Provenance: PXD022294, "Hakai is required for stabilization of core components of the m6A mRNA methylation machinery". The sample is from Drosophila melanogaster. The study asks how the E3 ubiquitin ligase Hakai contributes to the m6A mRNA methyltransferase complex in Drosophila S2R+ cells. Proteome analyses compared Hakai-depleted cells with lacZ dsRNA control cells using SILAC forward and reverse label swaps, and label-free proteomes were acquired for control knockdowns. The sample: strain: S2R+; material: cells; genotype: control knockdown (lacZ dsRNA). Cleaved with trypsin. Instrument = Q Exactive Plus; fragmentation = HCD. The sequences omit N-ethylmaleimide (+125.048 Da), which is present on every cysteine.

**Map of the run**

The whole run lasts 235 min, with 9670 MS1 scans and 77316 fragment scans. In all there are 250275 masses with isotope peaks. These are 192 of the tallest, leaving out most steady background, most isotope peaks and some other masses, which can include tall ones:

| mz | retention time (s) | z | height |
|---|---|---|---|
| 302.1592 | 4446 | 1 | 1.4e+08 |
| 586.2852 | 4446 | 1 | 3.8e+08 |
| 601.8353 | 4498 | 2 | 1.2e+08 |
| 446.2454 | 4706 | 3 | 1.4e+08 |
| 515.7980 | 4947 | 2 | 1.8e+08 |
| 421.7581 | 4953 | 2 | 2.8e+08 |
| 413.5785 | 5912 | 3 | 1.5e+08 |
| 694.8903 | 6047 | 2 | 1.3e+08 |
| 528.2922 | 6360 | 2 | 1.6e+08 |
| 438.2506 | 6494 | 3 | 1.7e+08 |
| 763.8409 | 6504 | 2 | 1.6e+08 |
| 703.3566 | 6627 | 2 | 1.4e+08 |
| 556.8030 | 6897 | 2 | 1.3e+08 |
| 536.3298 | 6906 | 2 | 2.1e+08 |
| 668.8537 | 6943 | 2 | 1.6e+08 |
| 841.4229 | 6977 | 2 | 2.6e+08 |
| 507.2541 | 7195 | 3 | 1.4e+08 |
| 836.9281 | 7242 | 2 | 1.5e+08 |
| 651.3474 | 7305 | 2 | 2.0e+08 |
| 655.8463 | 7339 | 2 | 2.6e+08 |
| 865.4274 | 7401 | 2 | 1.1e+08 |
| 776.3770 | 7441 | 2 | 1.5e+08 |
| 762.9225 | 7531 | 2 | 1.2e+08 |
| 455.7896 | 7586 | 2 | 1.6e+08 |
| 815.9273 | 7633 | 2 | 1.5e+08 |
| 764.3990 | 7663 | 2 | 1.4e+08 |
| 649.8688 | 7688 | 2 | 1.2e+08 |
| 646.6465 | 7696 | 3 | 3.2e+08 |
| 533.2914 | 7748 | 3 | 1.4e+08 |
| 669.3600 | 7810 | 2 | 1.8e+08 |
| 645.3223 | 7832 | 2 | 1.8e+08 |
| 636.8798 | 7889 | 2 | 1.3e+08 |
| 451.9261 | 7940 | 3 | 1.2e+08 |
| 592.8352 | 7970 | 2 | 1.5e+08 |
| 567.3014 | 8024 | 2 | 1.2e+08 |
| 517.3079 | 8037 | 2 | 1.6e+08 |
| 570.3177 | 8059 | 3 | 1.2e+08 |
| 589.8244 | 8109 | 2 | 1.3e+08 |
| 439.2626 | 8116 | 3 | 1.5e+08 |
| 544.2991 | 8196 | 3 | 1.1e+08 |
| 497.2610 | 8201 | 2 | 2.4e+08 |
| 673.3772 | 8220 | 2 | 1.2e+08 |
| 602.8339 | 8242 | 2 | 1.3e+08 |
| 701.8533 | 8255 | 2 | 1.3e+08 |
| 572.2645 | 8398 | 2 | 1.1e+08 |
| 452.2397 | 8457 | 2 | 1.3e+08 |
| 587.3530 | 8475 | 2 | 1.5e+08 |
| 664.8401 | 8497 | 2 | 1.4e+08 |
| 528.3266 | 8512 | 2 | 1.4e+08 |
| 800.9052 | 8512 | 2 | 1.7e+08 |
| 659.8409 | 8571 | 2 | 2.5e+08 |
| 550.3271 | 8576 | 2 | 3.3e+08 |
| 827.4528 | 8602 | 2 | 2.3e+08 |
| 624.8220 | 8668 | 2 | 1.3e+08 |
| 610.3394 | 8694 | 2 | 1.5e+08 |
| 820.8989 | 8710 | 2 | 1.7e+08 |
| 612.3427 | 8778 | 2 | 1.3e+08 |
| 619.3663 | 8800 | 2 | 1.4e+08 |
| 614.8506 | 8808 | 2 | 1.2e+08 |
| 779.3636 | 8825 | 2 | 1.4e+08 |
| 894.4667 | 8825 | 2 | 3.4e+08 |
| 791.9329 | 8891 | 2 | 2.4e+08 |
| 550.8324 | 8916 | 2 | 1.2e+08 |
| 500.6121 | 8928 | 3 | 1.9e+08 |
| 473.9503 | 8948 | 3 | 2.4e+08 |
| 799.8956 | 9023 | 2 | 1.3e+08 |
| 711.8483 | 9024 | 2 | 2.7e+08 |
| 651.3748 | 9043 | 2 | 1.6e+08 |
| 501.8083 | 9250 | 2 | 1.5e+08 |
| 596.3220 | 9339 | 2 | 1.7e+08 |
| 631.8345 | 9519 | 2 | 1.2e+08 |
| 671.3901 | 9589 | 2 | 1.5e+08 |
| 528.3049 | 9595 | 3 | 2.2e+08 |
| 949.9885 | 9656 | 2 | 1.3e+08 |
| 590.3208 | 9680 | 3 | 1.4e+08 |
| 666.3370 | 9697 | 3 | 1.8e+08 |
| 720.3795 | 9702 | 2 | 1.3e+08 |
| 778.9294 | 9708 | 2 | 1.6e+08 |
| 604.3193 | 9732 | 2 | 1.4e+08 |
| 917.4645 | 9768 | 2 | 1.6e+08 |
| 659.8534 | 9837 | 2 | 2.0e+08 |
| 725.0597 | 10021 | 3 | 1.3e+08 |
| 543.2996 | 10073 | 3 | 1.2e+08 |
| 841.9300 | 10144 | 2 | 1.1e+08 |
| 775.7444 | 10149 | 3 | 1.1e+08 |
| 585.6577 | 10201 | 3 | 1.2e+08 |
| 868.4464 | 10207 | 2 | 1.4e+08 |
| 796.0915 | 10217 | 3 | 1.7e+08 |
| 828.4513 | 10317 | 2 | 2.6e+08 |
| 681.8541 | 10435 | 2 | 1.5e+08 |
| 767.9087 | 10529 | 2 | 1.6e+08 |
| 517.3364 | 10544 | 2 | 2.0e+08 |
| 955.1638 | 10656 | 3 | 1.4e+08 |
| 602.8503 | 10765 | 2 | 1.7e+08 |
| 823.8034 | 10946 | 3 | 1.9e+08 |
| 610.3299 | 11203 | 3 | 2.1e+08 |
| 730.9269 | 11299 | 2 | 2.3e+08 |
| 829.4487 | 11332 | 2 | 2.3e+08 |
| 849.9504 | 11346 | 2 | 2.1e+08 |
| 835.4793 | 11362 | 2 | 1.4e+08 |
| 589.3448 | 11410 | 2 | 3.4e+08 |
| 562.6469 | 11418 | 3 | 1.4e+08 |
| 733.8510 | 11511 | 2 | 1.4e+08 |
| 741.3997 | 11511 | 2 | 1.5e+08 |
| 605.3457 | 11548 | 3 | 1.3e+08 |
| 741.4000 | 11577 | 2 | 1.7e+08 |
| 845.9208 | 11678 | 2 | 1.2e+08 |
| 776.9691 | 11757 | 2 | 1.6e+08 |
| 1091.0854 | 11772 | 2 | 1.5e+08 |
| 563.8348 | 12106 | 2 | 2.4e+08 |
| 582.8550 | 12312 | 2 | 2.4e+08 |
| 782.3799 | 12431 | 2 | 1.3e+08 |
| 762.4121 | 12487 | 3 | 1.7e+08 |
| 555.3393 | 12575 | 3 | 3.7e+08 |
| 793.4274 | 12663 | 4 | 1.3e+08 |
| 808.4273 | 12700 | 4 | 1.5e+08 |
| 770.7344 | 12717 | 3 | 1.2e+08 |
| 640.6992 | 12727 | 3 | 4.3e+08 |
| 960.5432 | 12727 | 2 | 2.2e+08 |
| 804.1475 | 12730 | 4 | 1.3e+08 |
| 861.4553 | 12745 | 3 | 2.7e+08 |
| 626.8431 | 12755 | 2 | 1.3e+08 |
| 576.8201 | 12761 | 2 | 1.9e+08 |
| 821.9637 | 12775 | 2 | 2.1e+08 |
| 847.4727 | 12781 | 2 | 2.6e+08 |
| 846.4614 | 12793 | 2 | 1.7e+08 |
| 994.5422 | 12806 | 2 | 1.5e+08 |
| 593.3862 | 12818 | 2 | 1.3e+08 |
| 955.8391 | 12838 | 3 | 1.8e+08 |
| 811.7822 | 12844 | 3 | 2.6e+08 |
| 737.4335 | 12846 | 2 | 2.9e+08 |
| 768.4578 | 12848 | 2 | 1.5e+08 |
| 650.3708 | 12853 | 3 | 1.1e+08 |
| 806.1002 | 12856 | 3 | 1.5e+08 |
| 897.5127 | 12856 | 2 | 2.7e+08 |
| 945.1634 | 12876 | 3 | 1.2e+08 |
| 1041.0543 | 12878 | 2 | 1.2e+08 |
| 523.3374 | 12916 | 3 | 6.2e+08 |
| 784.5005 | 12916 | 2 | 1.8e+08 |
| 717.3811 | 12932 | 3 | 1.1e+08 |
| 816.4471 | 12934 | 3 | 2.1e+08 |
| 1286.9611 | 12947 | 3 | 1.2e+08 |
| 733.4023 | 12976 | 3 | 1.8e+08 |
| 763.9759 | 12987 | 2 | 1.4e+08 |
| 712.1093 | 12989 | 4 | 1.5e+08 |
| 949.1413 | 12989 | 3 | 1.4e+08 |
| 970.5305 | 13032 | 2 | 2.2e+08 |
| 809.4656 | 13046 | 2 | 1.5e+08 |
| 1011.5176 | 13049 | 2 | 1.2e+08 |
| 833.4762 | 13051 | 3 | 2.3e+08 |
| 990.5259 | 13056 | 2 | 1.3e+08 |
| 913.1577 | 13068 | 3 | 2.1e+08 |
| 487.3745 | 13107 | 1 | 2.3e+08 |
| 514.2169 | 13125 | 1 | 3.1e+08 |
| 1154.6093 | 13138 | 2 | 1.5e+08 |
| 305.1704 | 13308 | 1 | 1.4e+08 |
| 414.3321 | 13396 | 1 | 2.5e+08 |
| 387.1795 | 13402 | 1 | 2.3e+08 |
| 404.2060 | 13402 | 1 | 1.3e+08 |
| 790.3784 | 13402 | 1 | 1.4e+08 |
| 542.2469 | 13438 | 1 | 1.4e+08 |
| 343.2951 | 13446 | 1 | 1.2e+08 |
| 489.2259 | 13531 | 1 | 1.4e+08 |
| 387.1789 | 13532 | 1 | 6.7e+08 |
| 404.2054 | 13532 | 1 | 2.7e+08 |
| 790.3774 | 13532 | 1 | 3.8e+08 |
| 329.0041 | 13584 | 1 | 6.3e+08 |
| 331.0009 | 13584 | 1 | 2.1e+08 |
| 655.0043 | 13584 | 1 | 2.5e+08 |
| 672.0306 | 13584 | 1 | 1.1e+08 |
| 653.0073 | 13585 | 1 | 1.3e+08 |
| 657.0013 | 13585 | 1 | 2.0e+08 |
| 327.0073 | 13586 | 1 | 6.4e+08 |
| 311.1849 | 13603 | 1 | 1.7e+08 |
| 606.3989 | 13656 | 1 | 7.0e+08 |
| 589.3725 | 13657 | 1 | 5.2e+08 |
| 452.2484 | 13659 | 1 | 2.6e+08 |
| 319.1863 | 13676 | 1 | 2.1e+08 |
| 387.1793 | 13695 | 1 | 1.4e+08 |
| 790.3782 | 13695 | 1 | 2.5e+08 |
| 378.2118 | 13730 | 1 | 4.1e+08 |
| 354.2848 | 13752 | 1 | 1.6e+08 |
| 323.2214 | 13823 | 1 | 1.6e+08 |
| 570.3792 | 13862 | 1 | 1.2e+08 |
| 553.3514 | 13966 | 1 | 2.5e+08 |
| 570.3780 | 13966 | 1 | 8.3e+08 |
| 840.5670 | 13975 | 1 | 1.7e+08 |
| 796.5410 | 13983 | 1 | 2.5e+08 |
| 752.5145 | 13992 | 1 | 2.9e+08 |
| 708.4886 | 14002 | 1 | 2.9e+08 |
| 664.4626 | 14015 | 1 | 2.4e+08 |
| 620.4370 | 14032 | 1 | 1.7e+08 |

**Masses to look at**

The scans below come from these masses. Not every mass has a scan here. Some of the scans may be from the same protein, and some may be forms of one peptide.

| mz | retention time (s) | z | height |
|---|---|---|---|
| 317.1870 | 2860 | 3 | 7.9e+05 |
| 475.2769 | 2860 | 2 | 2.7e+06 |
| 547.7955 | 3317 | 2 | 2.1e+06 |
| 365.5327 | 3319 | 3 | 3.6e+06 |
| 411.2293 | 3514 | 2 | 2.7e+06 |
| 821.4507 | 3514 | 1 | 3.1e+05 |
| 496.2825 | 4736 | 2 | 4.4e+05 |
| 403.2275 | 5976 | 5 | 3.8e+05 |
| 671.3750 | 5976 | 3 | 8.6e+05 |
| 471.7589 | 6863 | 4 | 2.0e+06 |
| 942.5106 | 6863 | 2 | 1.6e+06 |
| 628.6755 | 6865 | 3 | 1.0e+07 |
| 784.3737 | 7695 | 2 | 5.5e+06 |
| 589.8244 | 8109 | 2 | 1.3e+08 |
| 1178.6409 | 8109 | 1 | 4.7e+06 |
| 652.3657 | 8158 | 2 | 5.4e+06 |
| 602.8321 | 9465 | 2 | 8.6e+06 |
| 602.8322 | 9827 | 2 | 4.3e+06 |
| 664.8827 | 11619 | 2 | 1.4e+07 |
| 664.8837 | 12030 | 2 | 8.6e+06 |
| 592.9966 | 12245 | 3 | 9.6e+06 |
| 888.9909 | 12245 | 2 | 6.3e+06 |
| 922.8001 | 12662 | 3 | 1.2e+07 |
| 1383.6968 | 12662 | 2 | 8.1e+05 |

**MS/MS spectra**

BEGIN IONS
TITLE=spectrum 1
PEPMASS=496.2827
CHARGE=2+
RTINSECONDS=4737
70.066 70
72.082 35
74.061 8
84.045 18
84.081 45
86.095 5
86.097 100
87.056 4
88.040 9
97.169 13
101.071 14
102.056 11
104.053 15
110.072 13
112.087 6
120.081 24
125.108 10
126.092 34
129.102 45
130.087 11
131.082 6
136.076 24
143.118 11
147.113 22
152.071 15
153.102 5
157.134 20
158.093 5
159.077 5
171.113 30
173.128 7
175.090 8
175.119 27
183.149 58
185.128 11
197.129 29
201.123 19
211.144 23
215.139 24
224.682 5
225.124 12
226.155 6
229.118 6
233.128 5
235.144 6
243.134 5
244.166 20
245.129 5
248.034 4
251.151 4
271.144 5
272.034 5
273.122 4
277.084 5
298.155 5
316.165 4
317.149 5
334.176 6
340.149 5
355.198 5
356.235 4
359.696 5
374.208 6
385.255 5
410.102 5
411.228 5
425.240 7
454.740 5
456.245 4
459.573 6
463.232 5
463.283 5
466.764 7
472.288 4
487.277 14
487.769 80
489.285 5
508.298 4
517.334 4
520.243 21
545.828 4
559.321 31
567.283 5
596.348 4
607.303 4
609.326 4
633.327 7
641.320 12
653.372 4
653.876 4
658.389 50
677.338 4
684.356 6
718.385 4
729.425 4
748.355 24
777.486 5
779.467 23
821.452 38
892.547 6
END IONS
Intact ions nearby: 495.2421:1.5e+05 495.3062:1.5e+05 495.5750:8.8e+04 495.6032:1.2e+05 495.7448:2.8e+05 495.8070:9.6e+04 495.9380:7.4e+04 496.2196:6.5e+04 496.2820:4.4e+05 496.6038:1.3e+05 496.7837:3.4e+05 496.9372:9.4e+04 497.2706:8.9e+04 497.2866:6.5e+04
Proposed peptides:
  [+42.0106]-KYVSSPLR	90%
Annotated peaks: 175.119 (y1), 385.255 (y3), 472.288 (y4), 559.321 (y5), 658.389 (y6), 821.452 (y7), 411.228 (y7++), 171.113 (b1), 334.176 (b2), 607.303 (b5), 158.093 (y1-NH3), 316.165 (b2-H2O), 317.149 (b2-NH3), 143.118 (a1), 487.277 (precursor-H2O++), 487.769 (precursor-NH3++), 70.066 (immonium P), 72.082 (immonium V), 84.081 (immonium K-NH3), 86.097 (immonium L/I), 112.087 (immonium R-NH3), 136.076 (immonium Y)

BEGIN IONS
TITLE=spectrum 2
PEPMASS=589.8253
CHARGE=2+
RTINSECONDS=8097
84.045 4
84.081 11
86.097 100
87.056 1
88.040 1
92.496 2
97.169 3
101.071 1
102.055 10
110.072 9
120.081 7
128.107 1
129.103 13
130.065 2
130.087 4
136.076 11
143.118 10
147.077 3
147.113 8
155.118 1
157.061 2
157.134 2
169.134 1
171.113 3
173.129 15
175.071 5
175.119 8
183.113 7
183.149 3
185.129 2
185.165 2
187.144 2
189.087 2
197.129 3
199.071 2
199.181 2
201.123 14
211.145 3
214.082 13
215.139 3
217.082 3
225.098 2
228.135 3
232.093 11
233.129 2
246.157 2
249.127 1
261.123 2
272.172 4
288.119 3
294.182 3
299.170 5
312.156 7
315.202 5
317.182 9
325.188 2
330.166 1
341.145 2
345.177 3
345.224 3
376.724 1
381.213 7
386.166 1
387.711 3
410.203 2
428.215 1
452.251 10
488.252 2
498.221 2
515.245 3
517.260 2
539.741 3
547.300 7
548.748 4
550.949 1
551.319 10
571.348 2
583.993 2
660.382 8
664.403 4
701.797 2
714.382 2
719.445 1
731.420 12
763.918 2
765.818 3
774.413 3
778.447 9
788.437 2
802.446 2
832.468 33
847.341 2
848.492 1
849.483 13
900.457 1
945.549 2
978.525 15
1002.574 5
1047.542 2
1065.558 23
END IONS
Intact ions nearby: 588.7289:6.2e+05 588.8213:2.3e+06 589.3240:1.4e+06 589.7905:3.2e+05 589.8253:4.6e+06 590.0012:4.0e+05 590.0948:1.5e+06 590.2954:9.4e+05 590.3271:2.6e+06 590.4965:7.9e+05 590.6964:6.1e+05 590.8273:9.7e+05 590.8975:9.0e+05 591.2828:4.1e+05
Proposed peptides:
  ISEANLVASFK	99%
Annotated peaks: 147.113 (y1), 294.182 (y2), 381.213 (y3), 452.251 (y4), 551.319 (y5), 664.403 (y6), 778.447 (y7), 849.483 (y8), 978.525 (y9), 1065.558 (y10), 201.123 (b2), 330.166 (b3), 515.245 (b5), 129.103 (y1-H2O), 130.087 (y1-NH3), 1047.542 (y10-H2O), 183.113 (b2-H2O), 312.156 (b3-H2O), 498.221 (b5-NH3), 173.129 (a2), 143.118 (internal VA-CO), 171.113 (internal VA), 189.087 (internal SE-CO), 199.071 (internal SE-H2O), 217.082 (internal SE), 228.135 (internal NL), 288.119 (internal SEA), 299.170 (internal ANL), 428.215 (internal EANL), 84.045 (immonium E-H2O), 84.081 (immonium K-NH3), 86.097 (immonium L/I), 87.056 (immonium N), 102.055 (immonium E), 120.081 (immonium F)

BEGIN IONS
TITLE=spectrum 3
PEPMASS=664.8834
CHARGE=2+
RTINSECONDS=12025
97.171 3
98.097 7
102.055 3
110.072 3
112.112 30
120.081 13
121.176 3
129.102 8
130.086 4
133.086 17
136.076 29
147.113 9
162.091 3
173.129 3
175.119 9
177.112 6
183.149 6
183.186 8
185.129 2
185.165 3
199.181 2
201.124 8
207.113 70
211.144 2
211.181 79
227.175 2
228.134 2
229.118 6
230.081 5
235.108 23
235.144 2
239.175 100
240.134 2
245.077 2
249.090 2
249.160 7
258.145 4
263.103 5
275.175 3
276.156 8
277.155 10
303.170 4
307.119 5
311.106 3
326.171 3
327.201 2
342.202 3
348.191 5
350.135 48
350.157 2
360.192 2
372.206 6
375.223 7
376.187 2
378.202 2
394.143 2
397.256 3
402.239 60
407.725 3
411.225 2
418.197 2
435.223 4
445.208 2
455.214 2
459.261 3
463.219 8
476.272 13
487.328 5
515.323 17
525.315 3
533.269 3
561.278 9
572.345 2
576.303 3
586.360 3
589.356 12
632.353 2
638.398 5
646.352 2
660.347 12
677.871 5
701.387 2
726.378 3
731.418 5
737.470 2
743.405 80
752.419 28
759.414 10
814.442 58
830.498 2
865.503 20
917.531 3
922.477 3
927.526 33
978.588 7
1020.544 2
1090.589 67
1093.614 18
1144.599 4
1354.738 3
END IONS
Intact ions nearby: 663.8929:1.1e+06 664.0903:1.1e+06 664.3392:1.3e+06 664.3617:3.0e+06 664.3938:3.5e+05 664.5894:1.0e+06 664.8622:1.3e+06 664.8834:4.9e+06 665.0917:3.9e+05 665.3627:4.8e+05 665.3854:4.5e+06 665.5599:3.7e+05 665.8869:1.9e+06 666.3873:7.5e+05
Proposed peptides:
  [+26.0157]-VLYIAPITQER	80%
Annotated peaks: 175.119 (y1), 533.269 (y4), 646.352 (y5), 743.405 (y6), 372.206 (y6++), 814.442 (y7), 407.725 (y7++), 927.526 (y8), 1090.589 (y9), 239.175 (b2), 402.239 (b3), 515.323 (b4), 586.360 (b5), 726.378 (y6-NH3), 98.097 (a1), 211.181 (a2), 487.328 (a4), 183.149 (internal PI-CO), 185.129 (internal IA), 211.144 (internal PI), 249.160 (internal LY-CO), 277.155 (internal LY), 348.191 (internal YIA), 102.055 (immonium E), 136.076 (immonium Y)

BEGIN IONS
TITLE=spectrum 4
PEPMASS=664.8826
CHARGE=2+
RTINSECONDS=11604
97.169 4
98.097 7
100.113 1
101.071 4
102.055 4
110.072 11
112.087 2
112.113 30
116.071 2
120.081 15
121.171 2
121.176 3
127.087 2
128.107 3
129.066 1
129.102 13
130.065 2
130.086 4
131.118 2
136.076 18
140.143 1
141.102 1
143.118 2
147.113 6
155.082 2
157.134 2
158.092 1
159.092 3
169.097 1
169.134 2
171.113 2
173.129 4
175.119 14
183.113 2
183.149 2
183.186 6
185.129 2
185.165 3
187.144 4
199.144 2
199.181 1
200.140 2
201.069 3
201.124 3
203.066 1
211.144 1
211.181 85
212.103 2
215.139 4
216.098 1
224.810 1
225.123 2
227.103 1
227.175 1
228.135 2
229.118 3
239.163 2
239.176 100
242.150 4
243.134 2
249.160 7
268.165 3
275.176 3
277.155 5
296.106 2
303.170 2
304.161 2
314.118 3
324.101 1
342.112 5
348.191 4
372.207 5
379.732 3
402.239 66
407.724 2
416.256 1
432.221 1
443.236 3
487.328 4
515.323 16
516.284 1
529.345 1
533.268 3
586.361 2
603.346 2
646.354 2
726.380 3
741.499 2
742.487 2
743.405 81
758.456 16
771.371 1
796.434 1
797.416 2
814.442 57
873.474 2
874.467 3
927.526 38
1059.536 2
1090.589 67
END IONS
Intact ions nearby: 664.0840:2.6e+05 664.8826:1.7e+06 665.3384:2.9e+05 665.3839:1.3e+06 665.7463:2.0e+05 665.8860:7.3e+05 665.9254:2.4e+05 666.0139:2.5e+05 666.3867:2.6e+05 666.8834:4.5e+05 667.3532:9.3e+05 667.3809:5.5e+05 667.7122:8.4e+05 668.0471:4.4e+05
Proposed peptides:
  [+26.0157]-VLYIAPITQER	85%
Annotated peaks: 175.119 (y1), 304.161 (y2), 432.221 (y3), 533.268 (y4), 646.354 (y5), 743.405 (y6), 372.207 (y6++), 814.442 (y7), 407.724 (y7++), 927.526 (y8), 1090.589 (y9), 239.176 (b2), 402.239 (b3), 515.323 (b4), 586.361 (b5), 158.092 (y1-NH3), 726.380 (y6-NH3), 796.434 (y7-H2O), 797.416 (y7-NH3), 98.097 (a1), 211.181 (a2), 487.328 (a4), 141.102 (internal AP-CO), 157.134 (internal IA-CO), 169.097 (internal AP), 183.149 (internal PI-CO), 185.129 (internal IA), 187.144 (internal IT-CO), 211.144 (internal PI), 215.139 (internal IT), 249.160 (internal LY-CO), 277.155 (internal LY), 348.191 (internal YIA), 101.071 (immonium Q), 102.055 (immonium E), 112.087 (immonium R-NH3), 136.076 (immonium Y)

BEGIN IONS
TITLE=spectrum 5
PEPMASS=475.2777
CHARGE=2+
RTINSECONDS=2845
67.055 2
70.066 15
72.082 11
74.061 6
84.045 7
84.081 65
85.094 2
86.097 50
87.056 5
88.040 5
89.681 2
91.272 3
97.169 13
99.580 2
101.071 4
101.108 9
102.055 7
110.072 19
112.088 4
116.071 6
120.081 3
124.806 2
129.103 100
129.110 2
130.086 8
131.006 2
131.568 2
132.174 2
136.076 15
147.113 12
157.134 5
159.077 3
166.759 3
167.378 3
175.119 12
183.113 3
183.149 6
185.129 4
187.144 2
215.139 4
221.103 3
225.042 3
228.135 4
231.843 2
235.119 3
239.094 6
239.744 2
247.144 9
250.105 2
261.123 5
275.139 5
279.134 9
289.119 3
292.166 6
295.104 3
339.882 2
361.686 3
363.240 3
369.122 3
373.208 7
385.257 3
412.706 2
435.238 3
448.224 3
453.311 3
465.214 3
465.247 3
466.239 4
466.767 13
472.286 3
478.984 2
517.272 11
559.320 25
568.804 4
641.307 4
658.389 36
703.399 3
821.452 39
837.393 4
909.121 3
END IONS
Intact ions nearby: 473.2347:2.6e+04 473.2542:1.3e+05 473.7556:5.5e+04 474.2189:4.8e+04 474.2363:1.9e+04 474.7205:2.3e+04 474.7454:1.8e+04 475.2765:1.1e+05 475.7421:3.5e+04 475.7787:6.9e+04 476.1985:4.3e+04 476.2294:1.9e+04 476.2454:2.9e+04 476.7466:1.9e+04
Against scan 1, the neutral mass is about 42.01 Da lighter. Recurring here: scan 1's y1, y3, y4, y5, y6 and y7. Moved by the same mass: scan 1's b2 to 292.166.
Proposed peptides:
  KYVSSPLR	99%
Annotated peaks: 175.119 (y1), 385.257 (y3), 472.286 (y4), 559.320 (y5), 658.389 (y6), 821.452 (y7), 292.166 (b2), 228.135 (y4-NH3++), 275.139 (b2-NH3), 101.108 (a1), 363.240 (a3), 466.767 (precursor-NH3++), 70.066 (immonium P), 72.082 (immonium V), 84.081 (immonium K-NH3), 86.097 (immonium L/I), 112.088 (immonium R-NH3), 136.076 (immonium Y)

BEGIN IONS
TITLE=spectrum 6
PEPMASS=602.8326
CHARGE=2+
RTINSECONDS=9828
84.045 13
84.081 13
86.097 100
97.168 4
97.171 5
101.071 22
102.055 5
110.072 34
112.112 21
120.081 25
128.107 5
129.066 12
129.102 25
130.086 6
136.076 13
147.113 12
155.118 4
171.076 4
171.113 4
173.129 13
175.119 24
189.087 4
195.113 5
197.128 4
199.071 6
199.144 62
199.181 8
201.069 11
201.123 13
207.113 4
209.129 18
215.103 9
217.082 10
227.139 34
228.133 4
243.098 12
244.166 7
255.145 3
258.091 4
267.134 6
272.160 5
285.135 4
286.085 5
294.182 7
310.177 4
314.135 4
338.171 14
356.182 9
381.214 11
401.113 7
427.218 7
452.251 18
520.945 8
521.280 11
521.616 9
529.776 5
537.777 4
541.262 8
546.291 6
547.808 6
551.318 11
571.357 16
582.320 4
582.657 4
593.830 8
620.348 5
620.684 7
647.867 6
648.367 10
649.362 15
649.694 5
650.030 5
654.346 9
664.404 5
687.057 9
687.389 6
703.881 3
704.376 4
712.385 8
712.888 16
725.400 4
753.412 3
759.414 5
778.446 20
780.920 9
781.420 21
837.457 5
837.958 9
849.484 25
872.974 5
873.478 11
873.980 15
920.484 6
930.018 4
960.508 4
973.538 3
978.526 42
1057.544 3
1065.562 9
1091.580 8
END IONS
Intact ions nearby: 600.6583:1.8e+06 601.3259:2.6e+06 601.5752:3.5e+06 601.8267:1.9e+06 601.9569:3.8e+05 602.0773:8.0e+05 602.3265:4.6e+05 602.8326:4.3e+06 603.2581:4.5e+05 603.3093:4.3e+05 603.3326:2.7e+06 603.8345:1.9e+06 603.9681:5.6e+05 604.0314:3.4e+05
Against scan 2, this peptide measures about 26.01 Da heavier. Shared peaks include scan 2's y3, y4, y5, y6, y7, y8, y9 and y10. Shifted by that mass: that scan's b2 to 227.139, b3 to 356.182, b5 to 541.262.
Proposed peptides:
  [+26.0157]-ISEANLVASFK	70%
Annotated peaks: 147.113 (y1), 294.182 (y2), 381.214 (y3), 452.251 (y4), 551.318 (y5), 664.404 (y6), 778.446 (y7), 849.484 (y8), 978.526 (y9), 1065.562 (y10), 227.139 (b2), 356.182 (b3), 427.218 (b4), 541.262 (b5), 654.346 (b6), 753.412 (b7), 129.102 (y1-H2O), 130.086 (y1-NH3), 960.508 (y9-H2O), 209.129 (b2-H2O), 338.171 (b3-H2O), 112.112 (a1), 199.144 (a2), 593.830 (precursor-H2O++), 171.113 (internal VA), 189.087 (internal SE-CO), 199.071 (internal SE-H2O), 217.082 (internal SE), 228.133 (internal NL), 84.045 (immonium E-H2O), 84.081 (immonium K-NH3), 86.097 (immonium L/I), 102.055 (immonium E), 120.081 (immonium F)

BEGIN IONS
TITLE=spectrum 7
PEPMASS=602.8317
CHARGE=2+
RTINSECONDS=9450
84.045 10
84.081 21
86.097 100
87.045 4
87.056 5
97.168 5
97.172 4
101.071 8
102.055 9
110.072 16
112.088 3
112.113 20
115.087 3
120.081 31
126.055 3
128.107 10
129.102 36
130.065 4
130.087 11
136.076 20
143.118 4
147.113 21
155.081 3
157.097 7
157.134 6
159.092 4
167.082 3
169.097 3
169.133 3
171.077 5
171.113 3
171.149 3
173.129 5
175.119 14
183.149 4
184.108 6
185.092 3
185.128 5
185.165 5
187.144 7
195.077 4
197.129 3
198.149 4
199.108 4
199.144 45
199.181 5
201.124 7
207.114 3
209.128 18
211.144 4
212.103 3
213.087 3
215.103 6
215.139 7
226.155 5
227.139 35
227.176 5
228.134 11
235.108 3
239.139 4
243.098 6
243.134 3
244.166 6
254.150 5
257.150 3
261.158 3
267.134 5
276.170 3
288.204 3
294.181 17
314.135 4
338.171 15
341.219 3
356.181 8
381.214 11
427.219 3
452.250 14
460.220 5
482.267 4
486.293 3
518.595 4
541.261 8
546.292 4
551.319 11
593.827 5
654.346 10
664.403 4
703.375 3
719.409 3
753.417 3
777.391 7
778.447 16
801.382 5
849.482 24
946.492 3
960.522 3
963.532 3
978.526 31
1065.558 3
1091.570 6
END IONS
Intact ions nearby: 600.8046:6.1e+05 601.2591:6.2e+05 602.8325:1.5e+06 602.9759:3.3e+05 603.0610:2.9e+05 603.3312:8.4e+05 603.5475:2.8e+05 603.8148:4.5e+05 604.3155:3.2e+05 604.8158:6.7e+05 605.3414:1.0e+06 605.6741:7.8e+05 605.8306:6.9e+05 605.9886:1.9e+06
Against scan 2, this peptide measures about 26.01 Da heavier. Shared peaks include scan 2's y3, y4, y5, y6, y7, y8, y9 and y10. Moved by the same mass: scan 2's b2 to 227.139, b3 to 356.181, b5 to 541.261.
Proposed peptides:
  [+26.0157]-ISEANLVASFK	70%
Annotated peaks: 147.113 (y1), 294.181 (y2), 381.214 (y3), 452.250 (y4), 551.319 (y5), 664.403 (y6), 778.447 (y7), 849.482 (y8), 978.526 (y9), 1065.558 (y10), 227.139 (b2), 356.181 (b3), 427.219 (b4), 541.261 (b5), 654.346 (b6), 753.417 (b7), 129.102 (y1-H2O), 130.087 (y1-NH3), 276.170 (y2-H2O), 960.522 (y9-H2O), 209.128 (b2-H2O), 338.171 (b3-H2O), 112.113 (a1), 199.144 (a2), 593.827 (precursor-H2O++), 143.118 (internal VA-CO), 171.113 (internal VA), 207.114 (internal SF-CO), 228.134 (internal NL), 235.108 (internal SF), 84.045 (immonium E-H2O), 84.081 (immonium K-NH3), 86.097 (immonium L/I), 87.056 (immonium N), 102.055 (immonium E), 120.081 (immonium F)

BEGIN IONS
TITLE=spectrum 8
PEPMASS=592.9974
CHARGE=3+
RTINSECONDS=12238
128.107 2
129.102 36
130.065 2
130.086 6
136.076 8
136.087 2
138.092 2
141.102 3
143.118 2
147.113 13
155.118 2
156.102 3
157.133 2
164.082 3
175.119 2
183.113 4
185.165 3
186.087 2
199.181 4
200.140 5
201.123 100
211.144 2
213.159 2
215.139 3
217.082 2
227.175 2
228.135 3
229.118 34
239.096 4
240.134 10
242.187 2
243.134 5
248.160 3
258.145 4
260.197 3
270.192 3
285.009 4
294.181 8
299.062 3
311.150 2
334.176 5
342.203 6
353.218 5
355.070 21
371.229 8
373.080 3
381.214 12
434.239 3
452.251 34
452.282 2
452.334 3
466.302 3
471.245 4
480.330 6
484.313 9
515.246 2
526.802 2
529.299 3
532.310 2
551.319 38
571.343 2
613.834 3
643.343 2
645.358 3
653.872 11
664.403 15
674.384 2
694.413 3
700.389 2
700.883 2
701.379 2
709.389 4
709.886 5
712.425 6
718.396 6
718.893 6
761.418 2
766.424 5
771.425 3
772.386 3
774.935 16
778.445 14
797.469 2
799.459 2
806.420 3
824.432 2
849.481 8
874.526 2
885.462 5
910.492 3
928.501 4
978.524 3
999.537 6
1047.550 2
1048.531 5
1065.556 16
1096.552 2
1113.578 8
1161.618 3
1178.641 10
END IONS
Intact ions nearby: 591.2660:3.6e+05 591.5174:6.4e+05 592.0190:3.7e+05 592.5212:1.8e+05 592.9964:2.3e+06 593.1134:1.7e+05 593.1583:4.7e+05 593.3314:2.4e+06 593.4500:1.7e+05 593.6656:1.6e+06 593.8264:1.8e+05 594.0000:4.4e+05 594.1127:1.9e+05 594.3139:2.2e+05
Compared with scan 2, this peptide measures about 598.33 Da heavier. Shared peaks include scan 2's y3, y4, y5, y6, y7, y8, y9 and y10. Moved by the same mass: that scan's b2 to 799.459 (b7 here), b3 to 928.501 (b8 here), b5 to 1113.578 (b10 here).
Proposed peptides:
  DLLEKISEANLVASFK	99%
Annotated peaks: 147.113 (y1), 294.181 (y2), 381.214 (y3), 452.251 (y4), 551.319 (y5), 664.403 (y6), 778.445 (y7), 849.481 (y8), 978.524 (y9), 1065.556 (y10), 1178.641 (y11), 653.872 (y12++), 718.396 (y13++), 774.935 (y14++), 229.118 (b2), 342.203 (b3), 471.245 (b4), 712.425 (b6), 799.459 (b7), 928.501 (b8), 999.537 (b9), 1113.578 (b10), 613.834 (b11++), 129.102 (y1-H2O), 130.086 (y1-NH3), 434.239 (y4-H2O), 761.418 (y7-NH3), 1047.550 (y10-H2O), 1048.531 (y10-NH3), 1161.618 (y11-NH3), 645.358 (y12-NH3++), 709.389 (y13-H2O++), 709.886 (y13-NH3++), 766.424 (y14-NH3++), 694.413 (b6-H2O), 910.492 (b8-H2O), 1096.552 (b10-NH3), 201.123 (a2), 185.165 (internal LV-CO), 186.087 (internal AN), 199.181 (internal LL-CO), 200.140 (internal NL-CO), 213.159 (internal LV), 215.139 (internal LE-CO), 217.082 (internal SE), 227.175 (internal LL), 228.135 (internal NL), 240.134 (internal EK-H2O), 242.187 (internal KI), 243.134 (internal LE), 258.145 (internal EK), 353.218 (internal LEK-H2O), 371.229 (internal LEK), 484.313 (internal LLEK), 718.893 (y13++ 13C)

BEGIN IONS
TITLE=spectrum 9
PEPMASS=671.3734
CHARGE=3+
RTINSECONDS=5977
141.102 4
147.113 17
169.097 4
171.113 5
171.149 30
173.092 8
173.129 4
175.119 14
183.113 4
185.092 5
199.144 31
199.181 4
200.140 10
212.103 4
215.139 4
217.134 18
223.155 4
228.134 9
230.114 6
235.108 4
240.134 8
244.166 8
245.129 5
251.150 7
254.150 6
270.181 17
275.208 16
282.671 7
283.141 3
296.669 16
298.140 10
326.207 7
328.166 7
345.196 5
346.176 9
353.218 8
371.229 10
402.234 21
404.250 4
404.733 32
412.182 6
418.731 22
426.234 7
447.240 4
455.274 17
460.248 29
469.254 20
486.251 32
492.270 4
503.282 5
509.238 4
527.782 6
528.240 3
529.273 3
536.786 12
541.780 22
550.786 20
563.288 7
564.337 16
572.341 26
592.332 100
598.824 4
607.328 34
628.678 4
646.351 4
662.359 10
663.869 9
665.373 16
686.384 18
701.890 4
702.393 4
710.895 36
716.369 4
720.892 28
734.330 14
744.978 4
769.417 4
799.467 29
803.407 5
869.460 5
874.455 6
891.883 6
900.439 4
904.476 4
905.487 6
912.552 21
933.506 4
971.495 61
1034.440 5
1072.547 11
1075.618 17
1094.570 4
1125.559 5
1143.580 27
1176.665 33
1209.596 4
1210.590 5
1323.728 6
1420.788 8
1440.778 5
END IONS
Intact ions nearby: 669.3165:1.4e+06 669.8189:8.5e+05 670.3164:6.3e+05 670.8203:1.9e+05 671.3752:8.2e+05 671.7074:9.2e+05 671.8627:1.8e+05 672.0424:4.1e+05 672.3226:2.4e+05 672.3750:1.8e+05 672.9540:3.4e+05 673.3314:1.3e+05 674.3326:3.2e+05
Proposed peptides:
  RVAQHPFTYILNPAEKK	99%
Annotated peaks: 147.113 (y1), 275.208 (y2), 404.250 (y3), 572.341 (y5), 686.384 (y6), 799.467 (y7), 912.552 (y8), 1075.618 (y9), 1176.665 (y10), 1323.728 (y11), 1420.788 (y12), 710.895 (y12++), 455.274 (b4), 592.332 (b5), 296.669 (b5++), 345.196 (b6++), 418.731 (b7++), 469.254 (b8++), 550.786 (b9++), 607.328 (b10++), 663.869 (b11++), 1440.778 (b12), 720.892 (b12++), 769.417 (b13++), 869.460 (b15++), 933.506 (b16++), 701.890 (y12-H2O++), 460.248 (b8-H2O++), 541.780 (b9-H2O++), 564.337 (a5), 665.373 (precursor-H2O+++), 141.102 (internal PA-CO), 169.097 (internal PA), 171.113 (internal VA), 200.140 (internal LN-CO), 212.103 (internal NP), 217.134 (internal PF-CO), 228.134 (internal LN), 245.129 (internal PF), 283.141 (internal NPA), 298.140 (internal PAE), 328.166 (internal PFT-H2O), 346.176 (internal PFT), 412.182 (internal NPAE), 426.234 (internal PAEK), 509.238 (internal PFTY), 702.393 (y12-H2O++ 13C)

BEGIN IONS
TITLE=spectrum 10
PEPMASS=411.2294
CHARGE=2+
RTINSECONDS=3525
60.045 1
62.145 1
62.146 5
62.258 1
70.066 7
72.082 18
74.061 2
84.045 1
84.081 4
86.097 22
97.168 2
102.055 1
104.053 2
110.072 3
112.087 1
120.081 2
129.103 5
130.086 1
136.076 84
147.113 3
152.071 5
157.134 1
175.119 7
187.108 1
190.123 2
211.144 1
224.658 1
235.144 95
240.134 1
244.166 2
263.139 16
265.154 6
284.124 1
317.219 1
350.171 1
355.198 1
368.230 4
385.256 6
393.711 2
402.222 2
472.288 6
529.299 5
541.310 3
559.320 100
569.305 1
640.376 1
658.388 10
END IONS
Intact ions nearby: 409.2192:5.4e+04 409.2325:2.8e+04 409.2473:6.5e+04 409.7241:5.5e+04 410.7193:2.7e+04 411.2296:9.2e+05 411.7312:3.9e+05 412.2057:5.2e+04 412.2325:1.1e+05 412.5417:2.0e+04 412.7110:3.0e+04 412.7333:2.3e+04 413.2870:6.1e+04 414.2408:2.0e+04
Against scan 5, this peptide measures about 128.10 Da lighter. Recurring here: scan 5's y1, y3, y4, y5 and y6.
Proposed peptides:
  YVSSPLR	95%
Annotated peaks: 175.119 (y1), 385.256 (y3), 472.288 (y4), 559.320 (y5), 658.388 (y6), 263.139 (b2), 350.171 (b3), 368.230 (y3-NH3), 541.310 (y5-H2O), 640.376 (y6-H2O), 235.144 (a2), 402.222 (precursor-H2O++), 187.108 (internal VS), 211.144 (internal PL), 60.045 (immonium S), 70.066 (immonium P), 72.082 (immonium V), 86.097 (immonium L/I), 112.087 (immonium R-NH3), 136.076 (immonium Y)

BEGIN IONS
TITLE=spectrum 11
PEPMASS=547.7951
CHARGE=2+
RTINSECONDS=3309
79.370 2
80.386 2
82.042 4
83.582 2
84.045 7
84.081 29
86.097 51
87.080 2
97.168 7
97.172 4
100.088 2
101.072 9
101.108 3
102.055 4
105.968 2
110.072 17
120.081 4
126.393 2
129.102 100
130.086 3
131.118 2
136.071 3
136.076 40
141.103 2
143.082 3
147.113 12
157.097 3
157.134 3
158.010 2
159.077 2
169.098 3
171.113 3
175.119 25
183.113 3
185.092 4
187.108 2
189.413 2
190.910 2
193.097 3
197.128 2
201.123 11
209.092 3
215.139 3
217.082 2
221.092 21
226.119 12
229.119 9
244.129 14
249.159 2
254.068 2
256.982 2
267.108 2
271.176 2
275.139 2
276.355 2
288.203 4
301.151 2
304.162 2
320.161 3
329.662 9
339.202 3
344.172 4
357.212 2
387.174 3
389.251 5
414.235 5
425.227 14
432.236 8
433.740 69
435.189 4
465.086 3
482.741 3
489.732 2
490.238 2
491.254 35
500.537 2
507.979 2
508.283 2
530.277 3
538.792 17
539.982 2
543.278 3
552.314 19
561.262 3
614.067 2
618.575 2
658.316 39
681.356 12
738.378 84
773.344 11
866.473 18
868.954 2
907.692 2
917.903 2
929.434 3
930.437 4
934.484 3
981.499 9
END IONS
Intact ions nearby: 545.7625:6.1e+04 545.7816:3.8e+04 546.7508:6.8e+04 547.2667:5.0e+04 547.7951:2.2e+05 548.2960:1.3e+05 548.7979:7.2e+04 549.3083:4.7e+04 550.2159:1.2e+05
Proposed peptides:
  LDKGEYTIR	99%
Annotated peaks: 175.119 (y1), 288.203 (y2), 389.251 (y3), 552.314 (y4), 681.356 (y5), 738.378 (y6), 866.473 (y7), 433.740 (y7++), 981.499 (y8), 491.254 (y8++), 229.119 (b2), 357.212 (b3), 414.235 (b4), 543.278 (b5), 271.176 (y2-NH3), 425.227 (y7-NH3++), 482.741 (y8-NH3++), 339.202 (b3-H2O), 201.123 (a2), 538.792 (precursor-H2O++), 197.128 (internal TI-H2O), 215.139 (internal TI), 244.129 (internal DK), 301.151 (internal DKG), 84.045 (immonium E-H2O), 84.081 (immonium K-NH3), 86.097 (immonium L/I), 101.108 (immonium K), 102.055 (immonium E), 136.076 (immonium Y)

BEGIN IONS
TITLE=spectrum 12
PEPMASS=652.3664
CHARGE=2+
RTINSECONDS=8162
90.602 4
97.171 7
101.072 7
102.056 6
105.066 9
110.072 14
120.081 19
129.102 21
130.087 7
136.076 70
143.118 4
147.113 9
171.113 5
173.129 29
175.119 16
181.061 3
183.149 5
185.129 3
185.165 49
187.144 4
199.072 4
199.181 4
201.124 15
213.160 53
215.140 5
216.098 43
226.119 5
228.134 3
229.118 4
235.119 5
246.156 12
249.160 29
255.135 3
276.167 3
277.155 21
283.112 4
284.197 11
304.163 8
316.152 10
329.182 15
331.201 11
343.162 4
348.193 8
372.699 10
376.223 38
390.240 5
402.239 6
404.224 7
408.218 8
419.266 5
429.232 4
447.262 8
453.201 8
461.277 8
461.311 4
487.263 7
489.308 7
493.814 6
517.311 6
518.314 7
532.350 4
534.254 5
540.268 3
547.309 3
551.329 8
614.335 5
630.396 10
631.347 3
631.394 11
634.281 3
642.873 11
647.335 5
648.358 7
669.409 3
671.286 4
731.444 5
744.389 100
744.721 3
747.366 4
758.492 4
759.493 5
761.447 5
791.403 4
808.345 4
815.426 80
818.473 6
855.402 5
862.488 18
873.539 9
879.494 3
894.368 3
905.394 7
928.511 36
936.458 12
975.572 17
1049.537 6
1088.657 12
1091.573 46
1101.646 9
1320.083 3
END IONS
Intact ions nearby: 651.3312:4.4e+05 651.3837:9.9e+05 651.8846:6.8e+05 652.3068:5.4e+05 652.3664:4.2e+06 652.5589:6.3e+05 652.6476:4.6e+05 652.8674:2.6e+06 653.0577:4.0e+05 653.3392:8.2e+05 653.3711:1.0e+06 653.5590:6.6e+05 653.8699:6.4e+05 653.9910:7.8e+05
Proposed peptides:
  VLYIAPITQ[+0.9840]ER	98%
Annotated peaks: 175.119 (y1), 304.163 (y2), 534.254 (y4), 647.335 (y5), 744.389 (y6), 372.699 (y6++), 815.426 (y7), 408.218 (y7++), 928.511 (y8), 1091.573 (y9), 213.160 (b2), 376.223 (b3), 489.308 (b4), 185.165 (a2), 461.311 (a4), 185.129 (internal IA), 187.144 (internal IT-CO), 215.140 (internal IT), 249.160 (internal LY-CO), 277.155 (internal LY), 348.193 (internal YIA), 390.240 (internal LYI), 461.277 (internal LYIA), 102.056 (immonium E), 136.076 (immonium Y)

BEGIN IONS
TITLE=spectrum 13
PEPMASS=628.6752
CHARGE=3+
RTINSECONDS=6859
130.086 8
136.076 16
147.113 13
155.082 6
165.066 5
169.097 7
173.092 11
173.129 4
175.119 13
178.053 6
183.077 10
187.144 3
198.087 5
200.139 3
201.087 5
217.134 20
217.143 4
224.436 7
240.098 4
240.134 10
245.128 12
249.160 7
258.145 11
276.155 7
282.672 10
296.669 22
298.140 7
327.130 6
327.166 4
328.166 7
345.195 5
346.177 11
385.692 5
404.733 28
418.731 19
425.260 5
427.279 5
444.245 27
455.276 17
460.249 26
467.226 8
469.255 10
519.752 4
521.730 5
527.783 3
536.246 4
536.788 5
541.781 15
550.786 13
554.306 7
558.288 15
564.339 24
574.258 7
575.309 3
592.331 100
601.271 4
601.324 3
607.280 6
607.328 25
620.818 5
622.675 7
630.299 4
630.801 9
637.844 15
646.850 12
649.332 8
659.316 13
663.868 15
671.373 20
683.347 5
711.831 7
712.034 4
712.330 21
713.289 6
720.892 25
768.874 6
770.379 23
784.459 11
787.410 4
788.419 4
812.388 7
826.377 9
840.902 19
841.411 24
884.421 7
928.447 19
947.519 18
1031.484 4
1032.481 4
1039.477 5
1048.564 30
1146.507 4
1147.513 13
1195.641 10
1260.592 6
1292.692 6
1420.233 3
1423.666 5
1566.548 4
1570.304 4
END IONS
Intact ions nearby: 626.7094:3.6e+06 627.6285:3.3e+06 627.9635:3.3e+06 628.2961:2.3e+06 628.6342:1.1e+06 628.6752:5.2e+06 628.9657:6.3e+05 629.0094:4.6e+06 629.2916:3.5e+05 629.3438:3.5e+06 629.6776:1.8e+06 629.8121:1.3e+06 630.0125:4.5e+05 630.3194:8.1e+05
Against scan 9, the neutral mass is about 128.09 Da lighter. Shared peaks include scan 9's b6++, b7++, b8++, b9++, b10++, b11++, b12++ and y1. Shifted by that mass: that scan's y3 to 276.155 (y2 here), y5 to 444.245 (y4 here), y6 to 558.288 (y5 here), y7 to 671.373 (y6 here), y8 to 784.459 (y7 here).
Proposed peptides:
  RVAQHPFTYILNPAEK	99%
Annotated peaks: 147.113 (y1), 276.155 (y2), 444.245 (y4), 558.288 (y5), 671.373 (y6), 784.459 (y7), 947.519 (y8), 1048.564 (y9), 1195.641 (y10), 1292.692 (y11), 646.850 (y11++), 455.276 (b4), 592.331 (b5), 296.669 (b5++), 345.195 (b6++), 418.731 (b7++), 469.255 (b8++), 550.786 (b9++), 607.328 (b10++), 663.868 (b11++), 720.892 (b12++), 130.086 (y1-NH3), 258.145 (y2-H2O), 637.844 (y11-H2O++), 575.309 (b5-NH3), 460.249 (b8-H2O++), 541.781 (b9-H2O++), 427.279 (a4), 564.339 (a5), 622.675 (precursor-H2O+++), 169.097 (internal PA), 173.092 (internal AE-CO), 183.077 (internal AE-H2O), 201.087 (internal AE), 217.134 (internal PF-CO), 245.128 (internal PF), 298.140 (internal PAE), 328.166 (internal PFT-H2O), 346.177 (internal PFT), 136.076 (immonium Y)

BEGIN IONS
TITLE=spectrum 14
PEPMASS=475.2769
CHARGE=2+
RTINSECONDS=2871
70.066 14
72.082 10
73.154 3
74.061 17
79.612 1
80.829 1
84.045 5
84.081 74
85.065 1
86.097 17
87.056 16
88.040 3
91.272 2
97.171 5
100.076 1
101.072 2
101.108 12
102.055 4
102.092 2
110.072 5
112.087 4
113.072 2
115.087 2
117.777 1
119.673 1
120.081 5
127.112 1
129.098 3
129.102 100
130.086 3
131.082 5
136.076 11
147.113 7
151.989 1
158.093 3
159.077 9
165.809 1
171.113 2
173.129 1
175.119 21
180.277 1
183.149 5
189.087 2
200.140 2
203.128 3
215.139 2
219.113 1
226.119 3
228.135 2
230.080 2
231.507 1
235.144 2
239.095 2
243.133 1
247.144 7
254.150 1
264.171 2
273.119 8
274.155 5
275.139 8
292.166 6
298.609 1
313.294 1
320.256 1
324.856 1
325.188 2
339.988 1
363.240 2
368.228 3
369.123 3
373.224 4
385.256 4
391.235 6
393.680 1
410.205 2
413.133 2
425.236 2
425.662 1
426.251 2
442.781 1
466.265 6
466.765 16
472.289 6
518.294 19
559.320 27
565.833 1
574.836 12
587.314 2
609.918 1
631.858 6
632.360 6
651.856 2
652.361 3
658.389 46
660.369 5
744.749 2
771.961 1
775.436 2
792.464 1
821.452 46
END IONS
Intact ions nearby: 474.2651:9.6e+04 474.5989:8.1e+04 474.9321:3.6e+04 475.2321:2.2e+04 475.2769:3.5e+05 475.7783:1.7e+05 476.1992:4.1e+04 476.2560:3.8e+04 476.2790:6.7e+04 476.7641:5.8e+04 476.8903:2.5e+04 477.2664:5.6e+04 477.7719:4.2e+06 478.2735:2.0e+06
The same precursor as scan 5 and at about the same time. Shared peaks include scan 5's b2, y1, y3, y4, y5, y6 and y7.
Proposed peptides:
  KYVSSPLR	99%
Annotated peaks: 175.119 (y1), 385.256 (y3), 472.289 (y4), 559.320 (y5), 658.389 (y6), 821.452 (y7), 292.166 (b2), 391.235 (b3), 775.436 (b7), 158.093 (y1-NH3), 368.228 (y3-NH3), 228.135 (y4-NH3++), 274.155 (b2-H2O), 275.139 (b2-NH3), 373.224 (b3-H2O), 101.108 (a1), 264.171 (a2), 363.240 (a3), 466.765 (precursor-NH3++), 70.066 (immonium P), 72.082 (immonium V), 84.081 (immonium K-NH3), 86.097 (immonium L/I), 112.087 (immonium R-NH3), 136.076 (immonium Y)

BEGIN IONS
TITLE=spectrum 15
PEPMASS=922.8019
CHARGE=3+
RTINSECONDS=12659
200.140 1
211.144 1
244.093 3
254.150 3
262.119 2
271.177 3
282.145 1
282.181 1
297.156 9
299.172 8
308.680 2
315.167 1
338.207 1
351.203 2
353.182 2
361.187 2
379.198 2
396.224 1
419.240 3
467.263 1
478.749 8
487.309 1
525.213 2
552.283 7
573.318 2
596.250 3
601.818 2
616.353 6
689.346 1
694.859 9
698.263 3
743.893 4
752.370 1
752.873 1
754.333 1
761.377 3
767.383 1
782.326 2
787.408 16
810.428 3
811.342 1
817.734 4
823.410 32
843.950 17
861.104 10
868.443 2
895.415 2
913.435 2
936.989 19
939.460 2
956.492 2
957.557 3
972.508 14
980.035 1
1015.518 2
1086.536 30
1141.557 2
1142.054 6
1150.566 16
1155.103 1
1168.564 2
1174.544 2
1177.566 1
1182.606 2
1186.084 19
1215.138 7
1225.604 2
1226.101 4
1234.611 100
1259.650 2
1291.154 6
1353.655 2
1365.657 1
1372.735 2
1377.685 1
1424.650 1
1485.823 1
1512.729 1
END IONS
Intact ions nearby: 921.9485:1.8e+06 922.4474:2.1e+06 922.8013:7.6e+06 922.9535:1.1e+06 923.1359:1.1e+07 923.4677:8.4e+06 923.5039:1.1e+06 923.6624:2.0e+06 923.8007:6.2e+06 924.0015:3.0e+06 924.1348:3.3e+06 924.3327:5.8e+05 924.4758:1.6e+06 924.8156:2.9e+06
Proposed peptides:
  ANLPAQCAWLSGNLVFPQDEVGRR	99%
Annotated peaks: 487.309 (y4), 616.353 (y5), 308.680 (y5++), 956.492 (y8), 478.749 (y8++), 552.283 (y9++), 601.818 (y10++), 743.893 (y13++), 787.408 (y14++), 843.950 (y15++), 936.989 (y16++), 972.508 (y17++), 1086.536 (y18++), 1150.566 (y19++), 1186.084 (y20++), 1234.611 (y21++), 823.410 (y21+++), 1291.154 (y22++), 861.104 (y22+++), 299.172 (b3), 396.224 (b4), 467.263 (b5), 939.460 (y8-NH3), 1141.557 (y19-H2O++), 1142.054 (y19-NH3++), 1177.566 (y20-NH3++), 1225.604 (y21-H2O++), 1226.101 (y21-NH3++), 282.145 (b3-NH3), 379.198 (b4-NH3), 271.177 (a3), 211.144 (internal LP), 244.093 (internal QD), 282.181 (internal LPA), 297.156 (internal PAQ), 525.213 (internal PAQC), 596.250 (internal PAQCA), 782.326 (internal PAQCAW)

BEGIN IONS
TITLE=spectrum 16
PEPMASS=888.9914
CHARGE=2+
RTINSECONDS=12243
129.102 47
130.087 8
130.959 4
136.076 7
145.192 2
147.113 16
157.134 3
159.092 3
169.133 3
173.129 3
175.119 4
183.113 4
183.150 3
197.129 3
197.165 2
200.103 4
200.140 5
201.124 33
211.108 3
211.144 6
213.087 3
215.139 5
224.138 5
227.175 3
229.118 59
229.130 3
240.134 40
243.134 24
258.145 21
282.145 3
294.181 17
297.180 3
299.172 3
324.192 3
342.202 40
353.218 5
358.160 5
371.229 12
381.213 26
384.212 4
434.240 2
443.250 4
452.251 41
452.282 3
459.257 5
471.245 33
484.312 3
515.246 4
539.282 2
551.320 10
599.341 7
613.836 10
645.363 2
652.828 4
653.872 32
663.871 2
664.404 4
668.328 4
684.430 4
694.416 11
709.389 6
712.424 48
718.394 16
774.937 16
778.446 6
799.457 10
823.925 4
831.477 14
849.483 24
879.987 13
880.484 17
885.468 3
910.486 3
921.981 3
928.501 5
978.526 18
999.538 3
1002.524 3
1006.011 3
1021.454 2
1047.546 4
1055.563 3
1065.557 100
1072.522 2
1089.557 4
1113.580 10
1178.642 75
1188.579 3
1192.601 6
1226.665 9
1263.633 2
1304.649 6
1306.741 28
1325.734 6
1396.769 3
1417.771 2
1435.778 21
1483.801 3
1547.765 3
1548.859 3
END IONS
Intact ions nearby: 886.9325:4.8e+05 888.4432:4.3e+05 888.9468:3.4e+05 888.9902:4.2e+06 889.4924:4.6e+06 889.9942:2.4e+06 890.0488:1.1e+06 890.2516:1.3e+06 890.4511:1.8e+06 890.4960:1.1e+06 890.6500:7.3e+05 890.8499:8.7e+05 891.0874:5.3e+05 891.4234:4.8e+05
The same neutral mass as scan 8, in a different charge state and at about the same time. The peaks in common include that scan's y7, y8, y9, y10, y11, y12++, y13++ and y14++.
Proposed peptides:
  DLLEKISEANLVASFK	99%
Annotated peaks: 147.113 (y1), 294.181 (y2), 381.213 (y3), 452.251 (y4), 551.320 (y5), 664.404 (y6), 778.446 (y7), 849.483 (y8), 978.526 (y9), 1065.557 (y10), 1178.642 (y11), 1306.741 (y12), 653.872 (y12++), 1435.778 (y13), 718.394 (y13++), 1548.859 (y14), 774.937 (y14++), 831.477 (y15++), 229.118 (b2), 342.202 (b3), 471.245 (b4), 599.341 (b5), 712.424 (b6), 799.457 (b7), 928.501 (b8), 999.538 (b9), 1113.580 (b10), 1226.665 (b11), 613.836 (b11++), 1325.734 (b12), 1396.769 (b13), 1483.801 (b14), 129.102 (y1-H2O), 130.087 (y1-NH3), 434.240 (y4-H2O), 1047.546 (y10-H2O), 645.363 (y12-NH3++), 1417.771 (y13-H2O), 709.389 (y13-H2O++), 211.108 (b2-H2O), 324.192 (b3-H2O), 694.416 (b6-H2O), 910.486 (b8-H2O), 201.124 (a2), 443.250 (a4), 684.430 (a6), 879.987 (precursor-H2O++), 880.484 (precursor-NH3++), 215.139 (internal LE-CO), 227.175 (internal LL), 240.134 (internal EK-H2O), 243.134 (internal LE), 258.145 (internal EK), 299.172 (internal ANL), 353.218 (internal LEK-H2O), 371.229 (internal LEK), 484.312 (internal LLEK)

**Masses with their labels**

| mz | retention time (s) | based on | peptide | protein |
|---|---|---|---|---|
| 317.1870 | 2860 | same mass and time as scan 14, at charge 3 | KYVSSPLR | TppII |
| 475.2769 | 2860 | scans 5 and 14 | KYVSSPLR | TppII |
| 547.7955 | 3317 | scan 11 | LDKGEYTIR | TppII |
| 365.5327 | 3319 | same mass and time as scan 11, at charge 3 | LDKGEYTIR | TppII |
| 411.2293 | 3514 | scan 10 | YVSSPLR | TppII |
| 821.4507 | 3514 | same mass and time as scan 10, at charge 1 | YVSSPLR | TppII |
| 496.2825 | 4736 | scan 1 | [+42.0106]-KYVSSPLR | TppII |
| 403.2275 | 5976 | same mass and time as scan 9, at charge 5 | RVAQHPFTYILNPAEKK | TppII |
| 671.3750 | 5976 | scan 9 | RVAQHPFTYILNPAEKK | TppII |
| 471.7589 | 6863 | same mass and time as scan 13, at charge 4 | RVAQHPFTYILNPAEK | TppII |
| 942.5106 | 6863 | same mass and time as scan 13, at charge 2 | RVAQHPFTYILNPAEK | TppII |
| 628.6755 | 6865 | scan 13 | RVAQHPFTYILNPAEK | TppII |
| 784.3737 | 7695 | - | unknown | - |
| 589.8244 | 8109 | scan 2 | ISEANLVASFK | TppII |
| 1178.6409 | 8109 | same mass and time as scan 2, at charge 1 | ISEANLVASFK | TppII |
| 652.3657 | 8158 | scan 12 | VLYIAPITQ[+0.9840]ER | TppII |
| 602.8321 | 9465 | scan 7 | [+26.0157]-ISEANLVASFK (uncertain) | TppII, if the peptide is right |
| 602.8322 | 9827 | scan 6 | [+26.0157]-ISEANLVASFK (uncertain) | TppII, if the peptide is right |
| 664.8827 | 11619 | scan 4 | [+26.0157]-VLYIAPITQER | TppII |
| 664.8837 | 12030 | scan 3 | [+26.0157]-VLYIAPITQER (uncertain) | TppII, if the peptide is right |
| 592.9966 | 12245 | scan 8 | DLLEKISEANLVASFK | TppII |
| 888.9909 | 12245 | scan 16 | DLLEKISEANLVASFK | TppII |
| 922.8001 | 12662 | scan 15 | ANLPAQCAWLSGNLVFPQDEVGRR | TppII |
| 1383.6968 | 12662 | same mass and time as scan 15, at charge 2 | ANLPAQCAWLSGNLVFPQDEVGRR | TppII |

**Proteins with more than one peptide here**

- Scans 1, 2, 4, 5, 8, 9, 10, 11, 12, 13, 14, 15 and 16: 9 peptides of Tripeptidyl-peptidase 2 (TppII, Q9V6K1). These scans cover residues 996-1004, 1013-1028, 1050-1057, 1062-1072 and 1076-1115 of its 1441 residues. Scans 3, 6 and 7 may belong here too.